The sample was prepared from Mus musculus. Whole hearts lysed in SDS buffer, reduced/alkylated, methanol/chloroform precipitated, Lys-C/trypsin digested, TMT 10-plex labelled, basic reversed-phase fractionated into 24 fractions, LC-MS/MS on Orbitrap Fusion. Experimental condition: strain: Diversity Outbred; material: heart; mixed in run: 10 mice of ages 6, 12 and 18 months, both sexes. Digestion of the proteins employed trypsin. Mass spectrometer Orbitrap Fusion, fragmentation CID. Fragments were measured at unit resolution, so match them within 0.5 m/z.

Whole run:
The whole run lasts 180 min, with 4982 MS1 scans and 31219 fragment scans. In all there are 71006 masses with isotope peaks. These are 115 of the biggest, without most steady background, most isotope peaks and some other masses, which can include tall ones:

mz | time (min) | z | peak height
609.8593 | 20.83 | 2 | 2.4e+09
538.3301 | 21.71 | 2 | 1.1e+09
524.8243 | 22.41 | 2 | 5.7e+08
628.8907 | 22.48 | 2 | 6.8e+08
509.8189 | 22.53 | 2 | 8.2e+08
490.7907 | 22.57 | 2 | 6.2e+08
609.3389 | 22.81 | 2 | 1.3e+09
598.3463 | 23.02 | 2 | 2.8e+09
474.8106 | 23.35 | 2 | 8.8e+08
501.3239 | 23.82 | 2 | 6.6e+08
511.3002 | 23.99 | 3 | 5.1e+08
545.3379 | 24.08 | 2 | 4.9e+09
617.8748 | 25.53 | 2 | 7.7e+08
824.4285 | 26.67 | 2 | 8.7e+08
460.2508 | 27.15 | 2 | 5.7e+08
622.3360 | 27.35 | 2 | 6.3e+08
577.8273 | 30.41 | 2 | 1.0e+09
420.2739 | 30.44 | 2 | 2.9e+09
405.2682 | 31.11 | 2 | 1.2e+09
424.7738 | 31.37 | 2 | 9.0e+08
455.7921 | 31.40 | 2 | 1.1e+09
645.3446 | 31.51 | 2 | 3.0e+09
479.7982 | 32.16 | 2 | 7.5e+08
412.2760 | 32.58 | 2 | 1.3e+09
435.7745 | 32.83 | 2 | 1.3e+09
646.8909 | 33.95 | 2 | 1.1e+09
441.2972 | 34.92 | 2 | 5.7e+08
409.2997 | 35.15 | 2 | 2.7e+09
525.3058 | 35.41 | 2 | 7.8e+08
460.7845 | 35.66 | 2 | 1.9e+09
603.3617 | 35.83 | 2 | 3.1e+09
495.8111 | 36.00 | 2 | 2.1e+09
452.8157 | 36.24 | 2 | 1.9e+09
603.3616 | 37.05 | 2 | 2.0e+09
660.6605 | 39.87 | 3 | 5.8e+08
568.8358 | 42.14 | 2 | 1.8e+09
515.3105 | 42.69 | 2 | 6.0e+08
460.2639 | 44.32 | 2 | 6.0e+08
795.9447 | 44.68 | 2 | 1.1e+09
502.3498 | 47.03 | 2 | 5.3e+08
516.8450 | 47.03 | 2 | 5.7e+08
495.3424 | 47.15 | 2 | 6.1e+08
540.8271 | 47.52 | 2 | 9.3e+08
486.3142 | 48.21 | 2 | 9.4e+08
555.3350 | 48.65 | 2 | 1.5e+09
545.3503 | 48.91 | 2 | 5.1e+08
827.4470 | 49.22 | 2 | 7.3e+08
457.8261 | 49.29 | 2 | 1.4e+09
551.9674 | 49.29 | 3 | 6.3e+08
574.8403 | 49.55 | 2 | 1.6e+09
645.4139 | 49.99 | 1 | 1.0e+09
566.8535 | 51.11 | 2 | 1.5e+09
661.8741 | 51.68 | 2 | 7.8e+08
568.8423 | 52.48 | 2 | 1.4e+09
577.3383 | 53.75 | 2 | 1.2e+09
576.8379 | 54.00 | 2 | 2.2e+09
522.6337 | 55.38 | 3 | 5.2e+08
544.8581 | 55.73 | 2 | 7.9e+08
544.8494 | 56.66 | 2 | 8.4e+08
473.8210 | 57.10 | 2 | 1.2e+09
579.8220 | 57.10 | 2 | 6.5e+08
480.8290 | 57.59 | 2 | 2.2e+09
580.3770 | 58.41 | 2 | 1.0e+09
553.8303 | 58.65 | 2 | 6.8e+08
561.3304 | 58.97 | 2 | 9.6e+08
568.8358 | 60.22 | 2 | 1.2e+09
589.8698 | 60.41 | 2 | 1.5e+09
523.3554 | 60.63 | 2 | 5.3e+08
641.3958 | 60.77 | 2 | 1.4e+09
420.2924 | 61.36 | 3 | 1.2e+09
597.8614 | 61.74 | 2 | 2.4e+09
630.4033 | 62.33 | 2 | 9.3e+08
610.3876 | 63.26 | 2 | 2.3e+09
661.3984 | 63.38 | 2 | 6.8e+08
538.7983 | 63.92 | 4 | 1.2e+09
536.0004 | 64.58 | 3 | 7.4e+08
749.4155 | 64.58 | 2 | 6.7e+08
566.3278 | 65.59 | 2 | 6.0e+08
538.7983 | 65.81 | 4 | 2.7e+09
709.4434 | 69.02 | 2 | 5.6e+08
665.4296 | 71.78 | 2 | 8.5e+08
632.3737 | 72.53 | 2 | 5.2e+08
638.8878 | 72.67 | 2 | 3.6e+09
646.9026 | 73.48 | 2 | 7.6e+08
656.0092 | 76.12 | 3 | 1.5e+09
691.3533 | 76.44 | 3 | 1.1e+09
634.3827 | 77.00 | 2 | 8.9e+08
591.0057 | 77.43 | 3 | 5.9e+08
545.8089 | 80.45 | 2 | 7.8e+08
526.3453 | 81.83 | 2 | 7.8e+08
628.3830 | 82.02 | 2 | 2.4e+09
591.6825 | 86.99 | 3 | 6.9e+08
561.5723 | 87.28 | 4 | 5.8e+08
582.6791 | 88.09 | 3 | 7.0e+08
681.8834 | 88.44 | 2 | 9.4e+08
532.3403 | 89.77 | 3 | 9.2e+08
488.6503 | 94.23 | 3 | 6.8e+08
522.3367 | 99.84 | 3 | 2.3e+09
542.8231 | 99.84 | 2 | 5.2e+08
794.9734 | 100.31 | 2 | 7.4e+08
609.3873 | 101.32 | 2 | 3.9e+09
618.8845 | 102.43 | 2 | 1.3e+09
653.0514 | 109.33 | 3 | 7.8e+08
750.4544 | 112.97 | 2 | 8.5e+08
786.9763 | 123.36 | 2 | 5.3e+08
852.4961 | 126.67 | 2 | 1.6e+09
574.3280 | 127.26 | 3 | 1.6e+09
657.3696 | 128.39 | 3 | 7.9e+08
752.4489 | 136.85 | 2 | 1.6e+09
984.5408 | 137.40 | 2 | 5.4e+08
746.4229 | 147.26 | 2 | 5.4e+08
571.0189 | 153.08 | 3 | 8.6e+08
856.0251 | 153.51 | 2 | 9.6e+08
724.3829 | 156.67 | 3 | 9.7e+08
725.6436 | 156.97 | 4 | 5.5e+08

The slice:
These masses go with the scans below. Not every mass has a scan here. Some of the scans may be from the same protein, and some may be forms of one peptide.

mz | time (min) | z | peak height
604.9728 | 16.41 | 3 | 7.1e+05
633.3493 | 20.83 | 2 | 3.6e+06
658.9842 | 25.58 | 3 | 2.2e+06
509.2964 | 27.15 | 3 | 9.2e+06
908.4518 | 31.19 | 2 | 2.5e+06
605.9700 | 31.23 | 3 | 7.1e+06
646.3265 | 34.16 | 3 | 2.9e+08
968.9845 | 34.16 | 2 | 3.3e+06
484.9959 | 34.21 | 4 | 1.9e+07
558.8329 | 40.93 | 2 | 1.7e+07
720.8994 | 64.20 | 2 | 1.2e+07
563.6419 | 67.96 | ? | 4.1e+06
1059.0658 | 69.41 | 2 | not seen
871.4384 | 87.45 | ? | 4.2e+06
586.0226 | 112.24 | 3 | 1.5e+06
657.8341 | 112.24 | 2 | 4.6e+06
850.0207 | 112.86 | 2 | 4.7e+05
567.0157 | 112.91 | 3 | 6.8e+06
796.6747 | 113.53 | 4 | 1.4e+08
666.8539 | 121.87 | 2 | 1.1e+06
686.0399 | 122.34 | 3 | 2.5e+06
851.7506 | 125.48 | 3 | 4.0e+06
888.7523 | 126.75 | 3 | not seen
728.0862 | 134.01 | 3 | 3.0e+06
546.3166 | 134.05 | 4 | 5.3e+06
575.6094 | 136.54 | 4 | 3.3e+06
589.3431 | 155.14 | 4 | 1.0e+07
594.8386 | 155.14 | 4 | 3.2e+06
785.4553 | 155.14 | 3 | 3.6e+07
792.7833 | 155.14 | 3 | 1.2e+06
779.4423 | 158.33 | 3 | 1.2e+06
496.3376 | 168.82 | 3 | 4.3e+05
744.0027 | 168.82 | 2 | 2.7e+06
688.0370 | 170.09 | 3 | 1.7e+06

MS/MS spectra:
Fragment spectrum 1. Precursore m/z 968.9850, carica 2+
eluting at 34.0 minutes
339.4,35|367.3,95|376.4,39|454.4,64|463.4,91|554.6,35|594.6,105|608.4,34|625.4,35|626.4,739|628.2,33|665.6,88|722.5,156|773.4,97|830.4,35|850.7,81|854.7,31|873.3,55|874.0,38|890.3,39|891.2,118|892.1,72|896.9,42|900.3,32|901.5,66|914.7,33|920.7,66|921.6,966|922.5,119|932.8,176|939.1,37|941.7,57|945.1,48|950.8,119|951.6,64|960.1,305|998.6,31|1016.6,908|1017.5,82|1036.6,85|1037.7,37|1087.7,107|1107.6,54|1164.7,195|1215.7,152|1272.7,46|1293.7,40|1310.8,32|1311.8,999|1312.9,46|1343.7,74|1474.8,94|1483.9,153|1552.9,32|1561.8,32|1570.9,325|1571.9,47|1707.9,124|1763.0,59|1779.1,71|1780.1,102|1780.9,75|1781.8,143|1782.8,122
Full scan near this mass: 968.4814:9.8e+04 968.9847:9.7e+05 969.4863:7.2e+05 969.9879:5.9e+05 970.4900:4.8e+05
Peak labels:
ion	m/z
y1 +K[+229.1629]	376.4
y2 +S	463.4
y3 +M	594.6
y4 +A	665.6
y5 +G	722.5
y6 +Q	850.7
y7 +A	921.6
y8 +D	1036.6
y9 +A	1107.6
y9²⁺	554.6
y10 +G	1164.7
y11 +F	1311.8
y13 +GD	1483.9
y14 +S	1570.9
b1 +[+229.1629]-H	367.3
b2 +S	454.4
b4 +GD	626.4
b5 +F	773.4
b6 +G	830.4
b7 +A	901.5
b8 +D	1016.6
b9 +A	1087.7
b10 +Q	1215.7
b11 +G	1272.7
b12 +A	1343.7
b13 +M	1474.8
b14 +S	1561.8
y11-H2O	1293.7
y14-H2O	1552.9
b8-H2O	998.6
a1	339.4
parent-H2O²⁺	960.1
y7 isotope	922.5
b8 isotope	1017.5
y8 isotope	1037.7
y11 isotope	1312.9
y14 isotope	1571.9
Best match: [+229.1629]-HSGDFGADAQGAMSK[+229.1629]
ID confidence: 99%
From: Myoglobin (Mb, P04247)

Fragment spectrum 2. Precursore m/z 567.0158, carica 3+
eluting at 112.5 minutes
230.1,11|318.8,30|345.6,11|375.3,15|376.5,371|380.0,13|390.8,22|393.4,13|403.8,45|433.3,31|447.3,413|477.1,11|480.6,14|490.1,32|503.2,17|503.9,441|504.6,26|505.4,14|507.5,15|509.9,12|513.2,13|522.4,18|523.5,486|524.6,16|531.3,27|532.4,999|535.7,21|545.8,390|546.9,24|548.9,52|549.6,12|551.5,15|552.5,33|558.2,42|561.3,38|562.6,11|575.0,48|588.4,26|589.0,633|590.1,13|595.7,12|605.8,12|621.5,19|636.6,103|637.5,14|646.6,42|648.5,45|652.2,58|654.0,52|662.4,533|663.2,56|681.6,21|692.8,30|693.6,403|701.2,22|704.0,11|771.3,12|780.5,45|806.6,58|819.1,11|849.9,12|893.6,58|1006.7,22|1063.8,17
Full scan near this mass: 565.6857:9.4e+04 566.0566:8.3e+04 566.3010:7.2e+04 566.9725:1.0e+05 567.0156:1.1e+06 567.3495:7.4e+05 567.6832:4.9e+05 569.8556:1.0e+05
Peak labels:
ion	m/z
y1 +K[+229.1629]	376.5
y2 +F	523.5
y3 +L	636.6
y4 +G	693.6
y5 +I	806.6
y5²⁺	403.8
b3 +[+229.1629]-HGQ	552.5
b4 +E	681.6
b5 +V	780.5
b5²⁺	390.8
b6 +L	893.6
b6²⁺	447.3
b7 +I	1006.7
b7²⁺	503.9
b8 +G	1063.8
b8²⁺	532.4
b9²⁺ +L	589.0
b10²⁺ +F	662.4
y2 isotope	524.6
y3 isotope	637.5
Best match: [+229.1629]-HGQEVLIGLFK[+229.1629]
ID confidence: 99%
From: Myoglobin (Mb, P04247)

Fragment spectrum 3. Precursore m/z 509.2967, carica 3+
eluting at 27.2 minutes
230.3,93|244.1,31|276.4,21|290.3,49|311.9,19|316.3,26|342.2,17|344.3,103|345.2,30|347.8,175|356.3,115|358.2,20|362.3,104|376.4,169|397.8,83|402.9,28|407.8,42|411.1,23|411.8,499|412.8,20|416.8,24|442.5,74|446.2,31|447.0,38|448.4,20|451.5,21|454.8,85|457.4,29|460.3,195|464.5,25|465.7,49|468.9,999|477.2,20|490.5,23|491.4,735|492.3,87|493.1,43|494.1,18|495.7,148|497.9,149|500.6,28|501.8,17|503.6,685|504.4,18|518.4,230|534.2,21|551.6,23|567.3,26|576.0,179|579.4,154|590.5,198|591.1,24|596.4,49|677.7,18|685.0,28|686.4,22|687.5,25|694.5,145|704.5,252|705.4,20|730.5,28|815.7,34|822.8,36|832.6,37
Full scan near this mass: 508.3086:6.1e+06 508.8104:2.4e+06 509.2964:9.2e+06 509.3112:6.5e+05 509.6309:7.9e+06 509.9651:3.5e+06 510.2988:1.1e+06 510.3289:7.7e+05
Peak labels:
ion	m/z
y1 +K[+229.1629]	376.4
y2 +D	491.4
y3 +V	590.5
y4 +N	704.5
y5 +Q	832.6
y5²⁺	416.8
y7³⁺ +HD	362.3
b2 +[+229.1629]-VL	442.5
b3 +H	579.4
b3²⁺	290.3
b4 +D	694.5
b4²⁺	347.8
b5²⁺ +Q	411.8
b6²⁺ +N	468.9
b7²⁺ +V	518.4
b8²⁺ +D	576.0
y4-NH3	687.5
a3	551.6
parent-H2O³⁺	503.6
y2 isotope	492.3
y4 isotope	705.4
Best match: [+229.1629]-VLHDQNVDK[+229.1629]
ID confidence: 99%
From: 2-oxoglutarate dehydrogenase complex component E1 (Ogdh, Q60597)

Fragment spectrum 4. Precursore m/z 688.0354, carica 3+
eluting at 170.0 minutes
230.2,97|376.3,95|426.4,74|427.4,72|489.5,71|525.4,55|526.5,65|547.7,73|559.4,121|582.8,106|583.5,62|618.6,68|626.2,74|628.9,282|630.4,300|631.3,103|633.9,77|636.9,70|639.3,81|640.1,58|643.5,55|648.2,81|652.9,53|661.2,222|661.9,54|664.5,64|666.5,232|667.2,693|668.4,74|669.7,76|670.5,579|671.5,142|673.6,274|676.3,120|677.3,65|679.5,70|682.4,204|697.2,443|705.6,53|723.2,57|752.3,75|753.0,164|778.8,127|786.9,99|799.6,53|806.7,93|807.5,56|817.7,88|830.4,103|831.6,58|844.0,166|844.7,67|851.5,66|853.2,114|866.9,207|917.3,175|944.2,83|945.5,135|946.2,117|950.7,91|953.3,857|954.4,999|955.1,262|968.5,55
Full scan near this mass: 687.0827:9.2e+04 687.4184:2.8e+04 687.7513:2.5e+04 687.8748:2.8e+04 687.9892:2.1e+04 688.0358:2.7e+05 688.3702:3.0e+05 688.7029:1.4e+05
Peak labels:
ion	m/z
y1 +K[+229.1629]	376.3
y3 +YM	670.5
y11²⁺	752.3
y13²⁺ +VE	866.9
b3 +[+229.1629]-TVE	559.4
b6 +EAA	830.4
b11²⁺	697.2
b12²⁺ +Y	778.8
b13²⁺ +M	844.0
parent-H2O³⁺	682.4
y3 isotope	671.5
Best match: [+229.1629]-TVEEAAQLALDYMK[+229.1629] with a sodium ion in place of a proton (+21.982 Da) (unlocalised)
ID confidence: 35%
From: Isoaspartyl peptidase/L-asparaginase (Asrgl1, Q8C0M9), if the peptide is right

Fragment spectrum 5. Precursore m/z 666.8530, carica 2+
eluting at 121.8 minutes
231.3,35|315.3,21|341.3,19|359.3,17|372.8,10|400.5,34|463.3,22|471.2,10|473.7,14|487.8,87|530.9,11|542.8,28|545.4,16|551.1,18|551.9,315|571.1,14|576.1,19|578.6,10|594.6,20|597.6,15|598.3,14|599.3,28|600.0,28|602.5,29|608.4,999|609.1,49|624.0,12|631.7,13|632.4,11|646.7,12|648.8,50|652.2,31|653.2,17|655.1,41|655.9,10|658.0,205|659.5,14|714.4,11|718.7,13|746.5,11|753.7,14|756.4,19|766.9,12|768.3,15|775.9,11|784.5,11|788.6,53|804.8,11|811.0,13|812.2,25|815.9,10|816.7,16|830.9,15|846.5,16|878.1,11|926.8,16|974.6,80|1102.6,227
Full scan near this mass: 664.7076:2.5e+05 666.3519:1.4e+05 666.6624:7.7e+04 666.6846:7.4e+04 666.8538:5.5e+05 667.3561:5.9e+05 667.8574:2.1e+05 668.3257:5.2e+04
Peak labels:
ion	m/z
y2 +LV	231.3
b2 +[+229.1629]-GL	400.5
b4 +SD	602.5
b6 +GE	788.6
b7 +W	974.6
b8 +Q	1102.6
parent-H2O²⁺	658.0
Best match: [+229.1629]-GLSDGEWQLV
ID confidence: 99%
From: Myoglobin (Mb, P04247)

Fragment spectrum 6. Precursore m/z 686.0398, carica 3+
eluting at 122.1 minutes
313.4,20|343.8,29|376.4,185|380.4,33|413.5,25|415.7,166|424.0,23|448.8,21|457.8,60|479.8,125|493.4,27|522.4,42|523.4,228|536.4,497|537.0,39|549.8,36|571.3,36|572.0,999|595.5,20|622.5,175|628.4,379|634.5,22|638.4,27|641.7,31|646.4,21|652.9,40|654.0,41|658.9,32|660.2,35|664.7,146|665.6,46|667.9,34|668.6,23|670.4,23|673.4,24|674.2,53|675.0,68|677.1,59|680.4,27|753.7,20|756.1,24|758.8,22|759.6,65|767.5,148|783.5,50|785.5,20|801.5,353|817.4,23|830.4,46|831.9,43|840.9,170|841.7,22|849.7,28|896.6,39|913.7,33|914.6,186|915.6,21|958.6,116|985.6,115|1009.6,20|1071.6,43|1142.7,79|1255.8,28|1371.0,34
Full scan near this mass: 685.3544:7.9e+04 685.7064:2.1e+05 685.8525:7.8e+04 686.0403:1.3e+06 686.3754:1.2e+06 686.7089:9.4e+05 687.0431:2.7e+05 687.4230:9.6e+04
Peak labels:
ion	m/z
y1 +K[+229.1629]	376.4
y2 +M[+15.9949]	523.4
y3²⁺ +Y	343.8
y4 +D	801.5
y5 +L	914.6
y5²⁺	457.8
y6 +A	985.6
y6²⁺	493.4
b5	759.6
b6 +A	830.4
b6²⁺	415.7
b7 +Q	958.6
b7²⁺	479.8
b8 +L	1071.6
b8²⁺	536.4
b9 +A	1142.7
b9²⁺	572.0
b10 +L	1255.8
b10²⁺	628.4
b12²⁺ +DY	767.5
b13²⁺ +M[+15.9949]	840.9
y4-H2O	783.5
y5-H2O	896.6
b4-H2O	670.4
y5 isotope	915.6
Best match: [+229.1629]-TVEEAAQLALDYM[+15.9949]K[+229.1629]
ID confidence: 99%
From: Isoaspartyl peptidase/L-asparaginase (Asrgl1, Q8C0M9)

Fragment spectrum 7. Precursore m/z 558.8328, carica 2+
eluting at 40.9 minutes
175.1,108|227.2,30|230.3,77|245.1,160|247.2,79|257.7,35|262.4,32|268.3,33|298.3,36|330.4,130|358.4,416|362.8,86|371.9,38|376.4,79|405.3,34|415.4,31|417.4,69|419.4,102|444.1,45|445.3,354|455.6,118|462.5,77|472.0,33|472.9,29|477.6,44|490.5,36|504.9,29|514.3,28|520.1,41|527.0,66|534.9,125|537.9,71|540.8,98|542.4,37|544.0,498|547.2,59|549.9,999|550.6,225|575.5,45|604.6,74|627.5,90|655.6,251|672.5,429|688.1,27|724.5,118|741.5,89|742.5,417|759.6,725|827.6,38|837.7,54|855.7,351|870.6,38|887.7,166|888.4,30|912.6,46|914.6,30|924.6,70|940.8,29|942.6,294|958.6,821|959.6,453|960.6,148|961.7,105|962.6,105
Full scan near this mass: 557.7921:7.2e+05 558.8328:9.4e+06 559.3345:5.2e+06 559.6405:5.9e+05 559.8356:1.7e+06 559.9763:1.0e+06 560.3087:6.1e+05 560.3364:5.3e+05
Peak labels:
ion	m/z
y1 +R	175.1
y2 +S	262.4
y4 +SL	462.5
y5 +L	575.5
y6 +P	672.5
y7 +S	759.6
b1 +[+229.1629]-Q	358.4
b2 +S	445.3
b3 +P	542.4
b4 +L	655.6
b5 +S	742.5
b6 +L	855.7
b7 +S	942.6
y2-NH3	245.1
y7-H2O	741.5
b5-H2O	724.5
b6-H2O	837.7
b7-H2O	924.6
a1	330.4
a2	417.4
a3	514.3
a4	627.5
a6	827.6
a7	914.6
parent-H2O²⁺	549.9
Best match: [+229.1629]-QSPLSLSR
ID confidence: 99%
From: 2-oxoglutarate dehydrogenase complex component E1 (Ogdh, Q60597)

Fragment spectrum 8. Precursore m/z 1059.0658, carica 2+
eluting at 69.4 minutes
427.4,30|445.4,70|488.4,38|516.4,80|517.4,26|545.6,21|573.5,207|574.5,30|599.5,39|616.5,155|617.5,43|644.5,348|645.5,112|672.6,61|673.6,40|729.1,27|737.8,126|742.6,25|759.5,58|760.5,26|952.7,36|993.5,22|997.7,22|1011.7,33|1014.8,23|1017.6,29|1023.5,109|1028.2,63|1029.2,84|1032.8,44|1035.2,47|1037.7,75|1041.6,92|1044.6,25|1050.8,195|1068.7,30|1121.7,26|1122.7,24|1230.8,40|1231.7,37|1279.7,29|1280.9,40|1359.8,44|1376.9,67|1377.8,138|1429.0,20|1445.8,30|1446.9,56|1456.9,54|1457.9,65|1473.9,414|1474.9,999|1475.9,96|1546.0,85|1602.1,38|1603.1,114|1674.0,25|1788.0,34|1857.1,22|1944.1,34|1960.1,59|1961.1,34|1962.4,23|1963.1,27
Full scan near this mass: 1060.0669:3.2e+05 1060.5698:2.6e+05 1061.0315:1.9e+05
Against scan 7, the neutral mass is about 1000.47 Da heavier. The peaks in common include scan 7's y6 and y7. Moved by the same mass: that scan's b2 to 1445.8 (b13 here).
Peak labels:
ion	m/z
y6	672.6
y7 +S	759.5
y10 +AYQ	1121.7
y12 +GT	1279.7
y13 +P	1376.9
y14 +P	1473.9
y14²⁺	737.8
b3 +[+229.1629]-TNA	516.4
b4 +G	573.5
b5 +A	644.5
b11	1230.8
b13 +QS	1445.8
y7-NH3	742.6
y9-H2O	1032.8
y13-NH3	1359.8
y14-NH3	1456.9
b2-H2O	427.4
a3	488.4
a4	545.6
a5	616.5
b3 isotope	517.4
b4 isotope	574.5
b5 isotope	645.5
y7 isotope	760.5
y10 isotope	1122.7
b11 isotope	1231.7
Best match: [+229.1629]-TNAGAPPGTAYQSPLSLSR
ID confidence: 99%
From: 2-oxoglutarate dehydrogenase complex component E1 (Ogdh, Q60597)

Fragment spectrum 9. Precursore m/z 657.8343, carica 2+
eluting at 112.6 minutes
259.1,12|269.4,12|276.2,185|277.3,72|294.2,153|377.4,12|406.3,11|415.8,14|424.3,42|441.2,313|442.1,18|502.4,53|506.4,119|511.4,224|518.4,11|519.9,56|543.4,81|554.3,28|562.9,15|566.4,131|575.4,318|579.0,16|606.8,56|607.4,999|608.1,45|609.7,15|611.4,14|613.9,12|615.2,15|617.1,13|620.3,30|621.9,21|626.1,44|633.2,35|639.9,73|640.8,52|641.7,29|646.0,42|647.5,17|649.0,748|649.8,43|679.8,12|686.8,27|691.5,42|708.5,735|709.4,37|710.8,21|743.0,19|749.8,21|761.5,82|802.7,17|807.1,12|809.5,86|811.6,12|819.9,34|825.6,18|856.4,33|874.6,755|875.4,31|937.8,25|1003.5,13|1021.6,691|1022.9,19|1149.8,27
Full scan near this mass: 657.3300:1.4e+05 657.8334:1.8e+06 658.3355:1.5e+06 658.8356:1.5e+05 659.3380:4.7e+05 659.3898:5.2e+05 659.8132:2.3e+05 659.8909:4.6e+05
Peak labels:
ion	m/z
y2 +QF	294.2
y3 +M[+15.9949]	441.2
y4 +I	554.3
y6 +PG	708.5
y7 +T	809.5
b2 +[+229.1629]-FE	506.4
b3 +T	607.4
b5 +PG	761.5
b6 +I	874.6
b7 +M[+15.9949]	1021.6
b8 +Q	1149.8
y2-H2O	276.2
y3-NH3	424.3
y6-NH3	691.5
parent-H2O²⁺	649.0
y3 isotope	442.1
y6 isotope	709.4
Best match: [+229.1629]-FETPGIM[+15.9949]QF
ID confidence: 99%
From: 2-oxoglutarate dehydrogenase complex component E1 (Ogdh, Q60597)

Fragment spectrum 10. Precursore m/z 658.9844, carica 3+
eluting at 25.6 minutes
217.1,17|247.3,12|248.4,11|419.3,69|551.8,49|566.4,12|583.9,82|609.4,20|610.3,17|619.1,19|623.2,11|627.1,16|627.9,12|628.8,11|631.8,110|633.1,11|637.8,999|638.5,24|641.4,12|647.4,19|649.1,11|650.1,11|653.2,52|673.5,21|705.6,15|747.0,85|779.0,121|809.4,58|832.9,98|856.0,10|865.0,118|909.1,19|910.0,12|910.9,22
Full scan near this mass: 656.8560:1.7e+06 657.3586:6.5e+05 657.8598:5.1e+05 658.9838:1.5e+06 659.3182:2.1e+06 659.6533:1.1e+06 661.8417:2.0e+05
Peak labels: none
Best match: unknown

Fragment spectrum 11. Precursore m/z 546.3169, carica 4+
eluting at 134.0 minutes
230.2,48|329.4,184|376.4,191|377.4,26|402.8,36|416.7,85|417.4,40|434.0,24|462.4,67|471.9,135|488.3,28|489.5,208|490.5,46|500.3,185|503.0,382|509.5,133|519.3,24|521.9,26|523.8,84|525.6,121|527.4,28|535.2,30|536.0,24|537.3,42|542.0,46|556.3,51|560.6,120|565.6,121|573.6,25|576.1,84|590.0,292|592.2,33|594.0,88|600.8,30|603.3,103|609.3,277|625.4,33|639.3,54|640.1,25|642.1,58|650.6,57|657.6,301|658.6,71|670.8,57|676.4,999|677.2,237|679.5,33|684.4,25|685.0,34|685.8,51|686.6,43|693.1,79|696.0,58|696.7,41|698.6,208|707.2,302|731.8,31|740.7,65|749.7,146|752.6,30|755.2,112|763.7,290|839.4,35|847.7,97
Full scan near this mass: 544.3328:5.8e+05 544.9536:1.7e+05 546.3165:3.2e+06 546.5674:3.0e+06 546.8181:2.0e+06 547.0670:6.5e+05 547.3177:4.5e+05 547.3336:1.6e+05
Peak labels:
ion	m/z
y1 +K[+229.1629]	376.4
y2 +L	489.5
y3 +A	560.6
y4 +P	657.6
y4²⁺	329.4
y10²⁺	676.4
y11²⁺ +E	740.7
b7²⁺	525.6
b9²⁺ +E[+21.9819]V	650.6
b10²⁺ +L	707.2
b11²⁺ +I	763.7
b13²⁺ +PA	847.7
y5-H2O	752.6
y1 isotope	377.4
y2 isotope	490.5
y4 isotope	658.6
Best match: [+229.1629]-RFGLEGC[+57.0215]EVLIPALK[+229.1629] + a sodium ion in place of a proton (+21.982 Da) (site open)
ID confidence: 90%
From: 2-oxoglutarate dehydrogenase complex component E1 (Ogdh, Q60597)

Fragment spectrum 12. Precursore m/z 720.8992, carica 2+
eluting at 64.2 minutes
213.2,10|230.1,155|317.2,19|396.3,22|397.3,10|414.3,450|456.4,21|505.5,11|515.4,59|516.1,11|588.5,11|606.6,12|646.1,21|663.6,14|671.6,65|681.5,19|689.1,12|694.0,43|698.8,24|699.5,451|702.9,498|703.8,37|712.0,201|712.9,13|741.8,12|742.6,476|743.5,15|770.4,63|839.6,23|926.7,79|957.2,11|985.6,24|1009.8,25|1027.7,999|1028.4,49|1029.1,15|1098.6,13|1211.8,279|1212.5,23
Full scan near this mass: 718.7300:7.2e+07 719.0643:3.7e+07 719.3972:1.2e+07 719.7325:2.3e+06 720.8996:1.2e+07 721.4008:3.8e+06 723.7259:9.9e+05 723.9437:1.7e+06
Peak labels:
ion	m/z
y2 +PN	230.1
y4 +PS	414.3
y5 +T	515.4
y7 +PS	699.5
y8 +A	770.4
y10 +SQ	985.6
b2 +[+229.1629]-IL	456.4
b4 +SQ	671.6
b5 +A	742.6
b6 +P	839.6
b7 +S	926.7
b8 +T	1027.7
b10 +PS	1211.8
y4-H2O	396.3
y7-H2O	681.5
b8-H2O	1009.8
parent-H2O²⁺	712.0
b5 isotope	743.5
Best match: [+229.1629]-ILSQAPSTPSPN
ID confidence: 99%
From: Cadherin-2 (Cdh2, P15116)

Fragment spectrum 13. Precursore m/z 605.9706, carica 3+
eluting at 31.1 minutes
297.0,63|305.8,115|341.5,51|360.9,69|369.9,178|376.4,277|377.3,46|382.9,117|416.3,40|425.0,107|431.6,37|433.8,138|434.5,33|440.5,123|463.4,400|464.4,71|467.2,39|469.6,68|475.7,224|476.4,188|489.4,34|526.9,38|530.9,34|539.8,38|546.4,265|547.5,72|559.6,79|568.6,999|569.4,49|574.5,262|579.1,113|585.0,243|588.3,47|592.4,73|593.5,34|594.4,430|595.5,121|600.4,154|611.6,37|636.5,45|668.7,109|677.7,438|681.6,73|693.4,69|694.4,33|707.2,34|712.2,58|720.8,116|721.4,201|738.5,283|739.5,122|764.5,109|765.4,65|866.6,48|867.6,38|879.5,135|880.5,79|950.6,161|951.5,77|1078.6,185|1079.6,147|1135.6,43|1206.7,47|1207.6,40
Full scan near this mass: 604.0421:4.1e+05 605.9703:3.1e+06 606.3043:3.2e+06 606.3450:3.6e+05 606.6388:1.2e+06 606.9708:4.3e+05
Peak labels:
ion	m/z
y1 +K[+229.1629]	376.4
y2 +S	463.4
y3²⁺ +M[+15.9949]	305.8
y4 +A	681.6
y4²⁺	341.5
y5 +G	738.5
y5²⁺	369.9
y6 +Q	866.6
y6²⁺	433.8
y7²⁺ +A	469.6
y8²⁺ +D	526.9
b3 +[+229.1629]-SGD	489.4
b4 +F	636.5
b5 +G	693.4
b6 +A	764.5
b6²⁺	382.9
b7 +D	879.5
b7²⁺	440.5
b8 +A	950.6
b8²⁺	475.7
b9 +Q	1078.6
b9²⁺	539.8
b10 +G	1135.6
b10²⁺	568.6
b11 +A	1206.7
b12²⁺ +M[+15.9949]	677.7
b13²⁺ +S	720.8
y3-H2O	592.4
b9-H2O²⁺	530.9
parent-H2O³⁺	600.4
y1 isotope	377.3
y2 isotope	464.4
b5 isotope	694.4
y5 isotope	739.5
b6 isotope	765.4
b7 isotope	880.5
b8 isotope	951.5
b9 isotope	1079.6
b11 isotope	1207.6
Best match: [+229.1629]-SGDFGADAQGAM[+15.9949]SK[+229.1629]
ID confidence: 99%
From: Myoglobin (Mb, P04247)

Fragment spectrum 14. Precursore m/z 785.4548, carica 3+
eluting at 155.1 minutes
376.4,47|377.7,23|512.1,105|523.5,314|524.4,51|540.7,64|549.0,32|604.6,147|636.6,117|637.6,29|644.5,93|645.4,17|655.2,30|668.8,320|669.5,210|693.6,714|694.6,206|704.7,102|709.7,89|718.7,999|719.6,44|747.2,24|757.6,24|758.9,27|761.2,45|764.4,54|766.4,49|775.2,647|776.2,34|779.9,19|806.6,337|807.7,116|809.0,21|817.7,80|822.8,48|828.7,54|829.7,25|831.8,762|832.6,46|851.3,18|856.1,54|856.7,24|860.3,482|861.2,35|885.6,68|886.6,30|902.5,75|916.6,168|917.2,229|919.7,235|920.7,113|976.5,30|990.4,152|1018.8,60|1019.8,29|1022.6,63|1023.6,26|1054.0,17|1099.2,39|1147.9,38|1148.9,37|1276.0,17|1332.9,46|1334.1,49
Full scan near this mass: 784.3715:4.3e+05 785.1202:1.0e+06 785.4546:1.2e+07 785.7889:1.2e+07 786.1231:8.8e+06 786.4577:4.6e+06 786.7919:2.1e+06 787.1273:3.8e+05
Relative to scan 2, the neutral mass is about 655.32 Da heavier. Recurring here: that scan's y1, y2, y3, y4 and y5. Shifted by that mass, divided by the ion's charge: that scan's b5²⁺ to 718.7 (b12²⁺ here), b6²⁺ to 775.2 (b13²⁺ here), b7²⁺ to 831.8 (b14²⁺ here), b8²⁺ to 860.3 (b15²⁺ here), b9²⁺ to 916.6 (b16²⁺ here).
Peak labels:
ion	m/z
y1 +K[+229.1629]	376.4
y2 +F	523.5
y3 +L	636.6
y4 +G	693.6
y5 +I	806.6
y6 +L	919.7
y7 +V	1018.8
y8 +E	1147.9
y9 +Q	1276.0
y10 +G	1332.9
y14²⁺	856.1
b4	644.5
b5 +L	757.6
b6 +A	828.7
b7 +G	885.6
b8 +H	1022.6
b8²⁺	512.1
b10²⁺ +GQ	604.6
b11²⁺ +E	668.8
b12²⁺ +V	718.7
b13²⁺ +L	775.2
b14²⁺ +I	831.8
b15²⁺ +G	860.3
b16²⁺ +L	916.6
b17²⁺ +F	990.4
b12-H2O²⁺	709.7
y2 isotope	524.4
y3 isotope	637.6
b4 isotope	645.4
y4 isotope	694.6
y5 isotope	807.7
b6 isotope	829.7
b7 isotope	886.6
y6 isotope	920.7
y7 isotope	1019.8
b8 isotope	1023.6
Best match: [+229.1629]-VEADLAGHGQEVLIGLFK[+229.1629]
ID confidence: 99%
From: Myoglobin (Mb, P04247)

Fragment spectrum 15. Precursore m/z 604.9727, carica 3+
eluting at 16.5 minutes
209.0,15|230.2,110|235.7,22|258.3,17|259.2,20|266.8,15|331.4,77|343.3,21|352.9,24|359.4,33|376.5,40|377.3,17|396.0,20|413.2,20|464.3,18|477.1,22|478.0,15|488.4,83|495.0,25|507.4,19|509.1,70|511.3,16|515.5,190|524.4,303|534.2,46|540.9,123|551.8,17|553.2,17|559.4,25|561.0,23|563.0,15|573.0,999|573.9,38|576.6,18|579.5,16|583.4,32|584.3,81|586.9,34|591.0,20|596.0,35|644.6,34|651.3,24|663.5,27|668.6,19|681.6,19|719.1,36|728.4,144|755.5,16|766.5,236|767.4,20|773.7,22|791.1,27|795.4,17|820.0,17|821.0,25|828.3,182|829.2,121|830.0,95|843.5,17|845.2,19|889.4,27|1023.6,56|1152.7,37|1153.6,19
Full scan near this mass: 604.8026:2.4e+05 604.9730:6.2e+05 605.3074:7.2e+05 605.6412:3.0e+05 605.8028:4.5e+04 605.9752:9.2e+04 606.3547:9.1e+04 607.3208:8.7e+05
Peak labels:
ion	m/z
y1 +K[+229.1629]	376.5
y6²⁺	524.4
y8²⁺ +YD	663.5
b2 +[+229.1629]-EE	488.4
b3 +Y	651.3
b4 +D	766.5
b6 +QE	1023.6
b7 +E	1152.7
y3-NH3	644.6
y7-H2O²⁺	573.0
y9-H2O²⁺	719.1
y2-NH3 or y6-H2O²⁺	515.5
b4 isotope	767.4
b7 isotope	1153.6
Best match: [+229.1629]-EEYDQEEERK[+229.1629]
ID confidence: 99%
From: Cilia- and flagella-associated protein 36 (Cfap36, Q8C6E0)

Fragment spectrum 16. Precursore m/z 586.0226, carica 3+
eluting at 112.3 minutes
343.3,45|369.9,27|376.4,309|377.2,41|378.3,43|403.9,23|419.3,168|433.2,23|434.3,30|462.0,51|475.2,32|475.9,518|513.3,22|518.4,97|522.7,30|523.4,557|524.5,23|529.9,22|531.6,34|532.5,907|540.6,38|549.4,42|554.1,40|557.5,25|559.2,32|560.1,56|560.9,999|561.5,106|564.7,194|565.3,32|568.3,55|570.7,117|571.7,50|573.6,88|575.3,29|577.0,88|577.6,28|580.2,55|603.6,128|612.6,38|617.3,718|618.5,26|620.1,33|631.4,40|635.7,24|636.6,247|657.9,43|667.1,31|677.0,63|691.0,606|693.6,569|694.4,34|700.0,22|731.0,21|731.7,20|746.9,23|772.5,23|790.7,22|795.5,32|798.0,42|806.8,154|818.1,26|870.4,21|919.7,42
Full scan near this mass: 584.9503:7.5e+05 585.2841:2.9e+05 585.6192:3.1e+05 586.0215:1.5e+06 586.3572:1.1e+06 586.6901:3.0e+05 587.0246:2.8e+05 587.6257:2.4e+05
Relative to scan 2, this peptide measures about 57.02 Da heavier. Shared peaks include scan 2's y1, y2, y3, y4 and y5. Moved by the same mass, divided by the ion's charge: that scan's b5²⁺ to 419.3 (b6²⁺ here), b6²⁺ to 475.9 (b7²⁺ here), b7²⁺ to 532.5 (b8²⁺ here), b8²⁺ to 560.9 (b9²⁺ here), b9²⁺ to 617.3 (b10²⁺ here).
Peak labels:
ion	m/z
y1 +K[+229.1629]	376.4
y2 +F	523.4
y3 +L	636.6
y4 +G	693.6
y5 +I	806.8
y6 +L	919.7
b6²⁺	419.3
b7²⁺ +L	475.9
b8²⁺ +I	532.5
b9²⁺ +G	560.9
b10²⁺ +L	617.3
b11²⁺ +F	691.0
y1 isotope	377.2
y2 isotope	524.5
y4 isotope	694.4
Best match: [+229.1629]-GHGQEVLIGLFK[+229.1629]
ID confidence: 99%
From: Myoglobin (Mb, P04247)

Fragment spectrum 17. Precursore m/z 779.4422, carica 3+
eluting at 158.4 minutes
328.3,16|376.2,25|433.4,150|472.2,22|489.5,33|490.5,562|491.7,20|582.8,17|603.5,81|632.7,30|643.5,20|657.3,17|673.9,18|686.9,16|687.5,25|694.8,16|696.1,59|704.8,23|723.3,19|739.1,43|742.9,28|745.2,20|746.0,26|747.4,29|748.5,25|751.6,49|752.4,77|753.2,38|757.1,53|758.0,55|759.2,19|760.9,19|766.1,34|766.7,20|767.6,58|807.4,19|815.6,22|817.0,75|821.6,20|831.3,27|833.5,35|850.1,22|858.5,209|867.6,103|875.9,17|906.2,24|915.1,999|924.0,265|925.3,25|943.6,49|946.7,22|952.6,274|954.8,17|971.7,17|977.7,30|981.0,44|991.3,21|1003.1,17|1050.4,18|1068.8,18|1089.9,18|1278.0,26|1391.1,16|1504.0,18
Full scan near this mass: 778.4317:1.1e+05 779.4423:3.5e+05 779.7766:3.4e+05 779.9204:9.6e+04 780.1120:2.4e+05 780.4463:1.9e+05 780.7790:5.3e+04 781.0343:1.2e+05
Peak labels:
ion	m/z
y1 +K[+229.1629]	376.2
y2 +G	433.4
y3 +G	490.5
y4 +I	603.5
y6 +ET	833.5
y7 +L	946.7
b7	977.7
b11²⁺	696.1
b12 +L	1504.0
b12²⁺	752.4
b13²⁺ +E	817.0
b14²⁺ +T	867.6
b15²⁺ +I	924.0
b16²⁺ +G	952.6
b17²⁺ +G	981.0
y6-H2O	815.6
b14-H2O²⁺	858.5
b15-H2O²⁺	915.1
b16-H2O²⁺	943.6
Best match: [+229.1629]-VGLSDLYN[+0.9840]GQILETIGGK[+229.1629]
ID confidence: 95%
From: Periostin (Postn, Q62009)

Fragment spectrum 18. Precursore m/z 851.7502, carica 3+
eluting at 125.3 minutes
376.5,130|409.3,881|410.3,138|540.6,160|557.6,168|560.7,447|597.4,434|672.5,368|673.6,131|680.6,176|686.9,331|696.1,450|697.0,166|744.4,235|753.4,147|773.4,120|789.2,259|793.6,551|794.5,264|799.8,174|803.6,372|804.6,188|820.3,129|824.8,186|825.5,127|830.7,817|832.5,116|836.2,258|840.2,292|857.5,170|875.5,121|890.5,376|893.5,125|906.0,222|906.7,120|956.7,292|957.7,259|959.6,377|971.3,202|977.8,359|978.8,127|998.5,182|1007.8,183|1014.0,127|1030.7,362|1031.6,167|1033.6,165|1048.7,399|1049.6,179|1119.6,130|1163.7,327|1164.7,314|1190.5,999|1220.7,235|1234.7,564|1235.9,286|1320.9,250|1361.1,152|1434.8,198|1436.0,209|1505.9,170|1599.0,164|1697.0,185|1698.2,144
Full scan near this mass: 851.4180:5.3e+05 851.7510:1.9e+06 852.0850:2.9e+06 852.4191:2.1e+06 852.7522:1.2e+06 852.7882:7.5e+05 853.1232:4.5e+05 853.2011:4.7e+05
Peak labels:
ion	m/z
y3 +PHR	409.3
y5 +GM	597.4
y6 +M[+15.9949]	744.4
y7 +I	857.5
y8 +V	956.7
y9 +Y	1119.6
y9²⁺	560.7
y10 +D	1234.7
y12²⁺ +GV	696.1
y13 +N[+0.9840]	1505.9
y13²⁺	753.4
y14²⁺ +A	789.2
y15²⁺ +S	832.5
b3 +[+229.1629]-TII	557.6
b4 +D	672.5
b5 +M	803.6
b6 +S	890.5
b8 +SA	1048.7
b9 +N[+0.9840]	1163.7
b10 +G	1220.7
b12 +VD	1434.8
b13²⁺ +Y	799.8
b14 +V	1697.0
b17²⁺ +IM[+15.9949]G	1007.8
b20²⁺ +MPH	1190.5
b7-H2O	959.6
b8-H2O	1030.7
b14-H2O²⁺	840.2
y3 isotope	410.3
b4 isotope	673.6
b5 isotope	804.6
b8-H2O isotope	1031.6
b8 isotope	1049.6
b12 isotope	1436.0
Best match: [+229.1629]-TIIDMSSAN[+0.9840]GVDYVIM[+15.9949]GMPHR
ID confidence: 95%
From: 2-oxoglutarate dehydrogenase complex component E1 (Ogdh, Q60597)

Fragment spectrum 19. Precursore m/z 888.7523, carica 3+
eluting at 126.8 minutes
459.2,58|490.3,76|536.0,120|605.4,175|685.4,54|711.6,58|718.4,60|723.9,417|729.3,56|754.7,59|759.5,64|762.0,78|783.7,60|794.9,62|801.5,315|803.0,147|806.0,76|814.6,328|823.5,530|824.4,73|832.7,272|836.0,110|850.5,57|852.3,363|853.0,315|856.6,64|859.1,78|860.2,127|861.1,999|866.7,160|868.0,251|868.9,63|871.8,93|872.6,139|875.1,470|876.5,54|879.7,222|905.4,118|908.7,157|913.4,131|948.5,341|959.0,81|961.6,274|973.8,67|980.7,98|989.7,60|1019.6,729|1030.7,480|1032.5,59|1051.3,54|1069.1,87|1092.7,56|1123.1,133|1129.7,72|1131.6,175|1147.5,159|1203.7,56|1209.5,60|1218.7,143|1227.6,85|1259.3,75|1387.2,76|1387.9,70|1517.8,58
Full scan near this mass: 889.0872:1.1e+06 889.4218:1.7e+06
Peak labels:
ion	m/z
y4	490.3
y5 +D	605.4
y6 +L	718.4
y7 +N	832.7
y8 +E	961.6
y9 +W	1147.5
y10 +A	1218.7
y14²⁺	823.5
y15²⁺ +A	859.1
b5	801.5
b6 +F	948.5
b7 +A	1019.6
b9 +PS	1203.7
b11²⁺ +NE	723.9
b12 +A	1517.8
b12²⁺	759.5
b13²⁺ +W	852.3
b16²⁺ +ENL	1030.7
b18²⁺ +DS	1131.6
y9-H2O	1129.7
y14-H2O²⁺ or y7-H2O	814.6
Best match: [+229.1629]-GSYTYFAPSNEAWENLDSDIR
ID confidence: 99%
From: Periostin (Postn, Q62009)

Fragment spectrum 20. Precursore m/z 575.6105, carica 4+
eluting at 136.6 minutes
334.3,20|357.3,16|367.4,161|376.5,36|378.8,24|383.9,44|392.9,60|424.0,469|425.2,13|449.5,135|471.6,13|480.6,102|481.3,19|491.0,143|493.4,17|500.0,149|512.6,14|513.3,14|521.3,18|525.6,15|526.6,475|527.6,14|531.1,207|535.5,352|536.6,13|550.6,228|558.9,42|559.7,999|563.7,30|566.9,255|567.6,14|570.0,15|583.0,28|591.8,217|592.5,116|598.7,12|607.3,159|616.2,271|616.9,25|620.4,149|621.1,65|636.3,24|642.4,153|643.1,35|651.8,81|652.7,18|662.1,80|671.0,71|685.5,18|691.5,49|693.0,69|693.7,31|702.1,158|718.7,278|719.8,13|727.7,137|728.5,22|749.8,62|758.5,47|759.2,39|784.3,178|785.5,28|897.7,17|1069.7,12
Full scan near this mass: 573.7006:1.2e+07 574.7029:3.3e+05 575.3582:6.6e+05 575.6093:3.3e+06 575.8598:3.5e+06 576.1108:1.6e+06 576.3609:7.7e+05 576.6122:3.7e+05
Peak labels:
ion	m/z
y4²⁺	480.6
y5²⁺ +T	531.1
y6²⁺ +G	559.7
y7²⁺ +L	616.2
y8²⁺ +A	651.8
y9²⁺ +T	702.1
y10²⁺ +L	758.5
b5	784.3
b5²⁺	392.9
b6²⁺ +L	449.5
b7²⁺ +T	500.0
b8²⁺ +A	535.5
b9²⁺ +L	591.8
b10²⁺ +G	620.4
b11²⁺ +T	671.0
b12²⁺ +I	727.7
y9-H2O²⁺	693.0
b8-H2O²⁺	526.6
b2 or y3²⁺	424.0
y8-H2O²⁺ or b14³⁺	642.4
b5 isotope	785.5
Best match: [+229.1629]-HGC[+57.0215]TVLTALGTILK[+229.1629]K[+229.1629]
ID confidence: 99%
From: Myoglobin (Mb, P04247)

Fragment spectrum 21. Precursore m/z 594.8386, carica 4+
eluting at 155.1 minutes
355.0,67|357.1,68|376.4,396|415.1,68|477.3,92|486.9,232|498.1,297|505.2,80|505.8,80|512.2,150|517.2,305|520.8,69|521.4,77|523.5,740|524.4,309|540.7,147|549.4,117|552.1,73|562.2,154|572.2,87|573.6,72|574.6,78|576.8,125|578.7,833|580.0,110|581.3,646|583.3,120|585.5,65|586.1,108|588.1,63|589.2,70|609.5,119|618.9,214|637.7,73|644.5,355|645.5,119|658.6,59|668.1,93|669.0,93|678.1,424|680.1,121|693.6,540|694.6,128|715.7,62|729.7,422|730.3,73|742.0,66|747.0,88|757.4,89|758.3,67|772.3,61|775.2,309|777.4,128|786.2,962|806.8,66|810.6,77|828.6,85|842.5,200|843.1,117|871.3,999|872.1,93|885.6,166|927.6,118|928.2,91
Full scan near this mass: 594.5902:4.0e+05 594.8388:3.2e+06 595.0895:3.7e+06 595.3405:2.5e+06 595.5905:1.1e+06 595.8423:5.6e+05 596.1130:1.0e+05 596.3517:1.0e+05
Against scan 14, this peptide measures about 21.98 Da heavier. Shared peaks include scan 14's b4, b6, b7, y1, y2, y4 and y5. Shifted by that mass, divided by the ion's charge: scan 14's b11²⁺ to 680.1, b12²⁺ to 729.7, b13²⁺ to 786.2, b14²⁺ to 842.5, b15²⁺ to 871.3.
Peak labels:
ion	m/z
y1 +K[+229.1629]	376.4
y2 +F	523.5
y4 +GL	693.6
y5 +I	806.8
y8²⁺ +E[+21.9819]VL	585.5
y10²⁺ +GQ	678.1
y12²⁺ +GH	775.2
y12³⁺	517.2
y14³⁺ +LA	578.7
b4	644.5
b6 +LA	828.6
b7 +G	885.6
b11²⁺	680.1
b12²⁺ +V	729.7
b13²⁺ +L	786.2
b14²⁺ +I	842.5
b15²⁺ +G	871.3
b16²⁺ +L	927.6
b9²⁺ or y13³⁺	540.7
y2 isotope	524.4
b4 isotope	645.5
y4 isotope	694.6
Best match: [+229.1629]-VEADLAGHGQEVLIGLFK[+229.1629] + a sodium ion in place of a proton (+21.982 Da) (site open)
ID confidence: 90%
From: Myoglobin (Mb, P04247)

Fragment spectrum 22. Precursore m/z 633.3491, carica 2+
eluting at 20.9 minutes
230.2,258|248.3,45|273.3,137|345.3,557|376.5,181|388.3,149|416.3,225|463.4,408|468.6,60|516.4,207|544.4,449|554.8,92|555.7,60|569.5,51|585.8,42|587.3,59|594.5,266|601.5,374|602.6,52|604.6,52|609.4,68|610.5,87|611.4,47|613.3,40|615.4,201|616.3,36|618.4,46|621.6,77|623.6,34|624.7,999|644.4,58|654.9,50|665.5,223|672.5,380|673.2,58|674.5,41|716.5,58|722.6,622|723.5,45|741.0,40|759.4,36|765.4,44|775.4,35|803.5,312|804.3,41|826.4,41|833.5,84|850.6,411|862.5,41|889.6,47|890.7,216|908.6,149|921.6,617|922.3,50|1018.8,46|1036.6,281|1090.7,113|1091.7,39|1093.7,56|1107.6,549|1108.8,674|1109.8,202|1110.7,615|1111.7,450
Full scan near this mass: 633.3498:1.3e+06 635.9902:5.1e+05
Against scan 1, this peptide measures about 671.27 Da lighter. Shared peaks include that scan's y1, y2, y3, y4, y5, y6 and y7. Moved by the same mass: scan 1's b8 to 345.3 (b1 here), b9 to 416.3 (b2 here), b10 to 544.4 (b3 here), b11 to 601.5 (b4 here), b12 to 672.5 (b5 here).
Peak labels:
ion	m/z
y1 +K[+229.1629]	376.5
y2 +S	463.4
y3 +M	594.5
y4 +A	665.5
y5 +G	722.6
y6 +Q	850.6
y7 +A	921.6
b1 +[+229.1629]-D	345.3
b2 +A	416.3
b3 +Q	544.4
b4 +G	601.5
b5 +A	672.5
b6 +M	803.5
b7 +S	890.7
y6-NH3	833.5
a2	388.3
a3	516.4
a5	644.4
a7	862.5
parent-H2O²⁺	624.7
b4 isotope	602.6
y5 isotope	723.5
Best match: [+229.1629]-DAQGAMSK[+229.1629]
ID confidence: 99%
From: Myoglobin (Mb, P04247)

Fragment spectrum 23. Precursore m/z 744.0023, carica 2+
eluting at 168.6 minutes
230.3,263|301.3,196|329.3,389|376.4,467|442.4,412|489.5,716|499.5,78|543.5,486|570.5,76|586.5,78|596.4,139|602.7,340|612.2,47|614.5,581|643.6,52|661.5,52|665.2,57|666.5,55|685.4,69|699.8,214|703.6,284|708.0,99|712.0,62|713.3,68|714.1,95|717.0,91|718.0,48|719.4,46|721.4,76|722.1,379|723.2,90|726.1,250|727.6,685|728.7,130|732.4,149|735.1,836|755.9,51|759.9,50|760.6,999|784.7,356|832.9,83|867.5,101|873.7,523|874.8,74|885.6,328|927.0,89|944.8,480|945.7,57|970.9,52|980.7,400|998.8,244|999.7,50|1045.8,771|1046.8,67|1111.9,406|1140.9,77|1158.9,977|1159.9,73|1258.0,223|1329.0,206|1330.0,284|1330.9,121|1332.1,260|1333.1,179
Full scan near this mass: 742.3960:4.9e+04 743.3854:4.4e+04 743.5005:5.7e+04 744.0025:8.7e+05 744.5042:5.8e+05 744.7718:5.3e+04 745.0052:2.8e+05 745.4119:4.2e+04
Peak labels:
ion	m/z
y1 +K[+229.1629]	376.4
y2 +L	489.5
y3 +I	602.7
y4 +T	703.6
y5 +G	760.6
y6 +L	873.7
y7 +A	944.8
y8 +T	1045.8
y9 +L	1158.9
b1 +[+229.1629]-V	329.3
b2 +L	442.4
b3 +T	543.5
b4 +A	614.5
b5 +L	727.6
b6 +G	784.7
b7 +T	885.6
b8 +I	998.8
b9 +L	1111.9
y9-H2O	1140.9
b4-H2O	596.4
b8-H2O	980.7
a1	301.3
a4	586.5
parent-H2O²⁺	735.1
b5 isotope	728.7
y6 isotope	874.8
y7 isotope	945.7
b8 isotope	999.7
y8 isotope	1046.8
y9 isotope	1159.9
Best match: [+229.1629]-VLTALGTILK[+229.1629]
ID confidence: 99%
From: Myoglobin (Mb, P04247)

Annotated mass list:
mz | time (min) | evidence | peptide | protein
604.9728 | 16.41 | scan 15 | [+229.1629]-EEYDQEEERK[+229.1629] | Cfap36
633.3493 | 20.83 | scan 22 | [+229.1629]-DAQGAMSK[+229.1629] | Mb
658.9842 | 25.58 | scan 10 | not assigned | -
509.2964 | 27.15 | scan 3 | [+229.1629]-VLHDQNVDK[+229.1629] | Ogdh
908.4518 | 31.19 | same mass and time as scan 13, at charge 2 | [+229.1629]-SGDFGADAQGAM[+15.9949]SK[+229.1629] | Mb
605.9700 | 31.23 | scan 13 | [+229.1629]-SGDFGADAQGAM[+15.9949]SK[+229.1629] | Mb
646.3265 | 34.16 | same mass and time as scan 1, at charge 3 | [+229.1629]-HSGDFGADAQGAMSK[+229.1629] | Mb
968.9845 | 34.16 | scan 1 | [+229.1629]-HSGDFGADAQGAMSK[+229.1629] | Mb
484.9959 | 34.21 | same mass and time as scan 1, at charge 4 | [+229.1629]-HSGDFGADAQGAMSK[+229.1629] | Mb
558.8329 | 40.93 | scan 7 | [+229.1629]-QSPLSLSR | Ogdh
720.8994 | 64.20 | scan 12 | [+229.1629]-ILSQAPSTPSPN | Cdh2
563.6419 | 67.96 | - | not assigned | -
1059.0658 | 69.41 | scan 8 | [+229.1629]-TNAGAPPGTAYQSPLSLSR | Ogdh
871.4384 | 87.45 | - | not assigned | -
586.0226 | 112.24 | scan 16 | [+229.1629]-GHGQEVLIGLFK[+229.1629] | Mb
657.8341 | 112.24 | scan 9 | [+229.1629]-FETPGIM[+15.9949]QF | Ogdh
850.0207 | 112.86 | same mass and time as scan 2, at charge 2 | [+229.1629]-HGQEVLIGLFK[+229.1629] | Mb
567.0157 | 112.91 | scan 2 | [+229.1629]-HGQEVLIGLFK[+229.1629] | Mb
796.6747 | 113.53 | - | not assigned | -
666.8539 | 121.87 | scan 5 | [+229.1629]-GLSDGEWQLV | Mb
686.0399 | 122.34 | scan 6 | [+229.1629]-TVEEAAQLALDYM[+15.9949]K[+229.1629] | Asrgl1
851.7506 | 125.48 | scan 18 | [+229.1629]-TIIDMSSAN[+0.9840]GVDYVIM[+15.9949]GMPHR | Ogdh
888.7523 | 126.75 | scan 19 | [+229.1629]-GSYTYFAPSNEAWENLDSDIR | Postn
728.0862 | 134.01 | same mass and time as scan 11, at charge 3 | [+229.1629]-RFGLEGC[+57.0215]EVLIPALK[+229.1629] with a sodium ion in place of a proton (+21.982 Da) (unlocalised) | Ogdh
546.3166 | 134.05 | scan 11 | [+229.1629]-RFGLEGC[+57.0215]EVLIPALK[+229.1629] and a sodium ion in place of a proton (+21.982 Da), position not fixed by the fragments | Ogdh
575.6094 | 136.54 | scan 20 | [+229.1629]-HGC[+57.0215]TVLTALGTILK[+229.1629]K[+229.1629] | Mb
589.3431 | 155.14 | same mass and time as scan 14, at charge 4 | [+229.1629]-VEADLAGHGQEVLIGLFK[+229.1629] | Mb
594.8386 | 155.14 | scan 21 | [+229.1629]-VEADLAGHGQEVLIGLFK[+229.1629] plus a sodium ion in place of a proton (+21.982 Da), site not determined | Mb
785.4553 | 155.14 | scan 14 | [+229.1629]-VEADLAGHGQEVLIGLFK[+229.1629] | Mb
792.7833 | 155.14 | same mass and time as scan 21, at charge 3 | [+229.1629]-VEADLAGHGQEVLIGLFK[+229.1629] and a sodium ion in place of a proton (+21.982 Da), position not fixed by the fragments | Mb
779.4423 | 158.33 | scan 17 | [+229.1629]-VGLSDLYN[+0.9840]GQILETIGGK[+229.1629] | Postn
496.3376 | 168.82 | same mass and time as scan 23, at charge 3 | [+229.1629]-VLTALGTILK[+229.1629] | Mb
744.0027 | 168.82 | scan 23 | [+229.1629]-VLTALGTILK[+229.1629] | Mb
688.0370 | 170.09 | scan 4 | [+229.1629]-TVEEAAQLALDYMK[+229.1629] + a sodium ion in place of a proton (+21.982 Da) (site open) (only a guess) | Asrgl1, if the peptide is right

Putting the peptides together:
- Scans 1, 2, 5, 13, 14, 16, 20, 21, 22 and 23: 9 peptides of Myoglobin (Mb, P04247). These scans cover residues 2-11, 18-35, 65-79 and 120-134 of its 154 residues.
- Scans 3, 7, 8, 9, 11 and 18: 6 peptides of 2-oxoglutarate dehydrogenase complex component E1 (Ogdh, Q60597). These scans cover residues 83-101, 238-246, 277-312 and 689-697 of its 1023 residues.
- Scans 17 and 19: 2 peptides of Periostin (Postn, Q62009). These scans cover residues 132-152 and 440-457 of its 838 residues.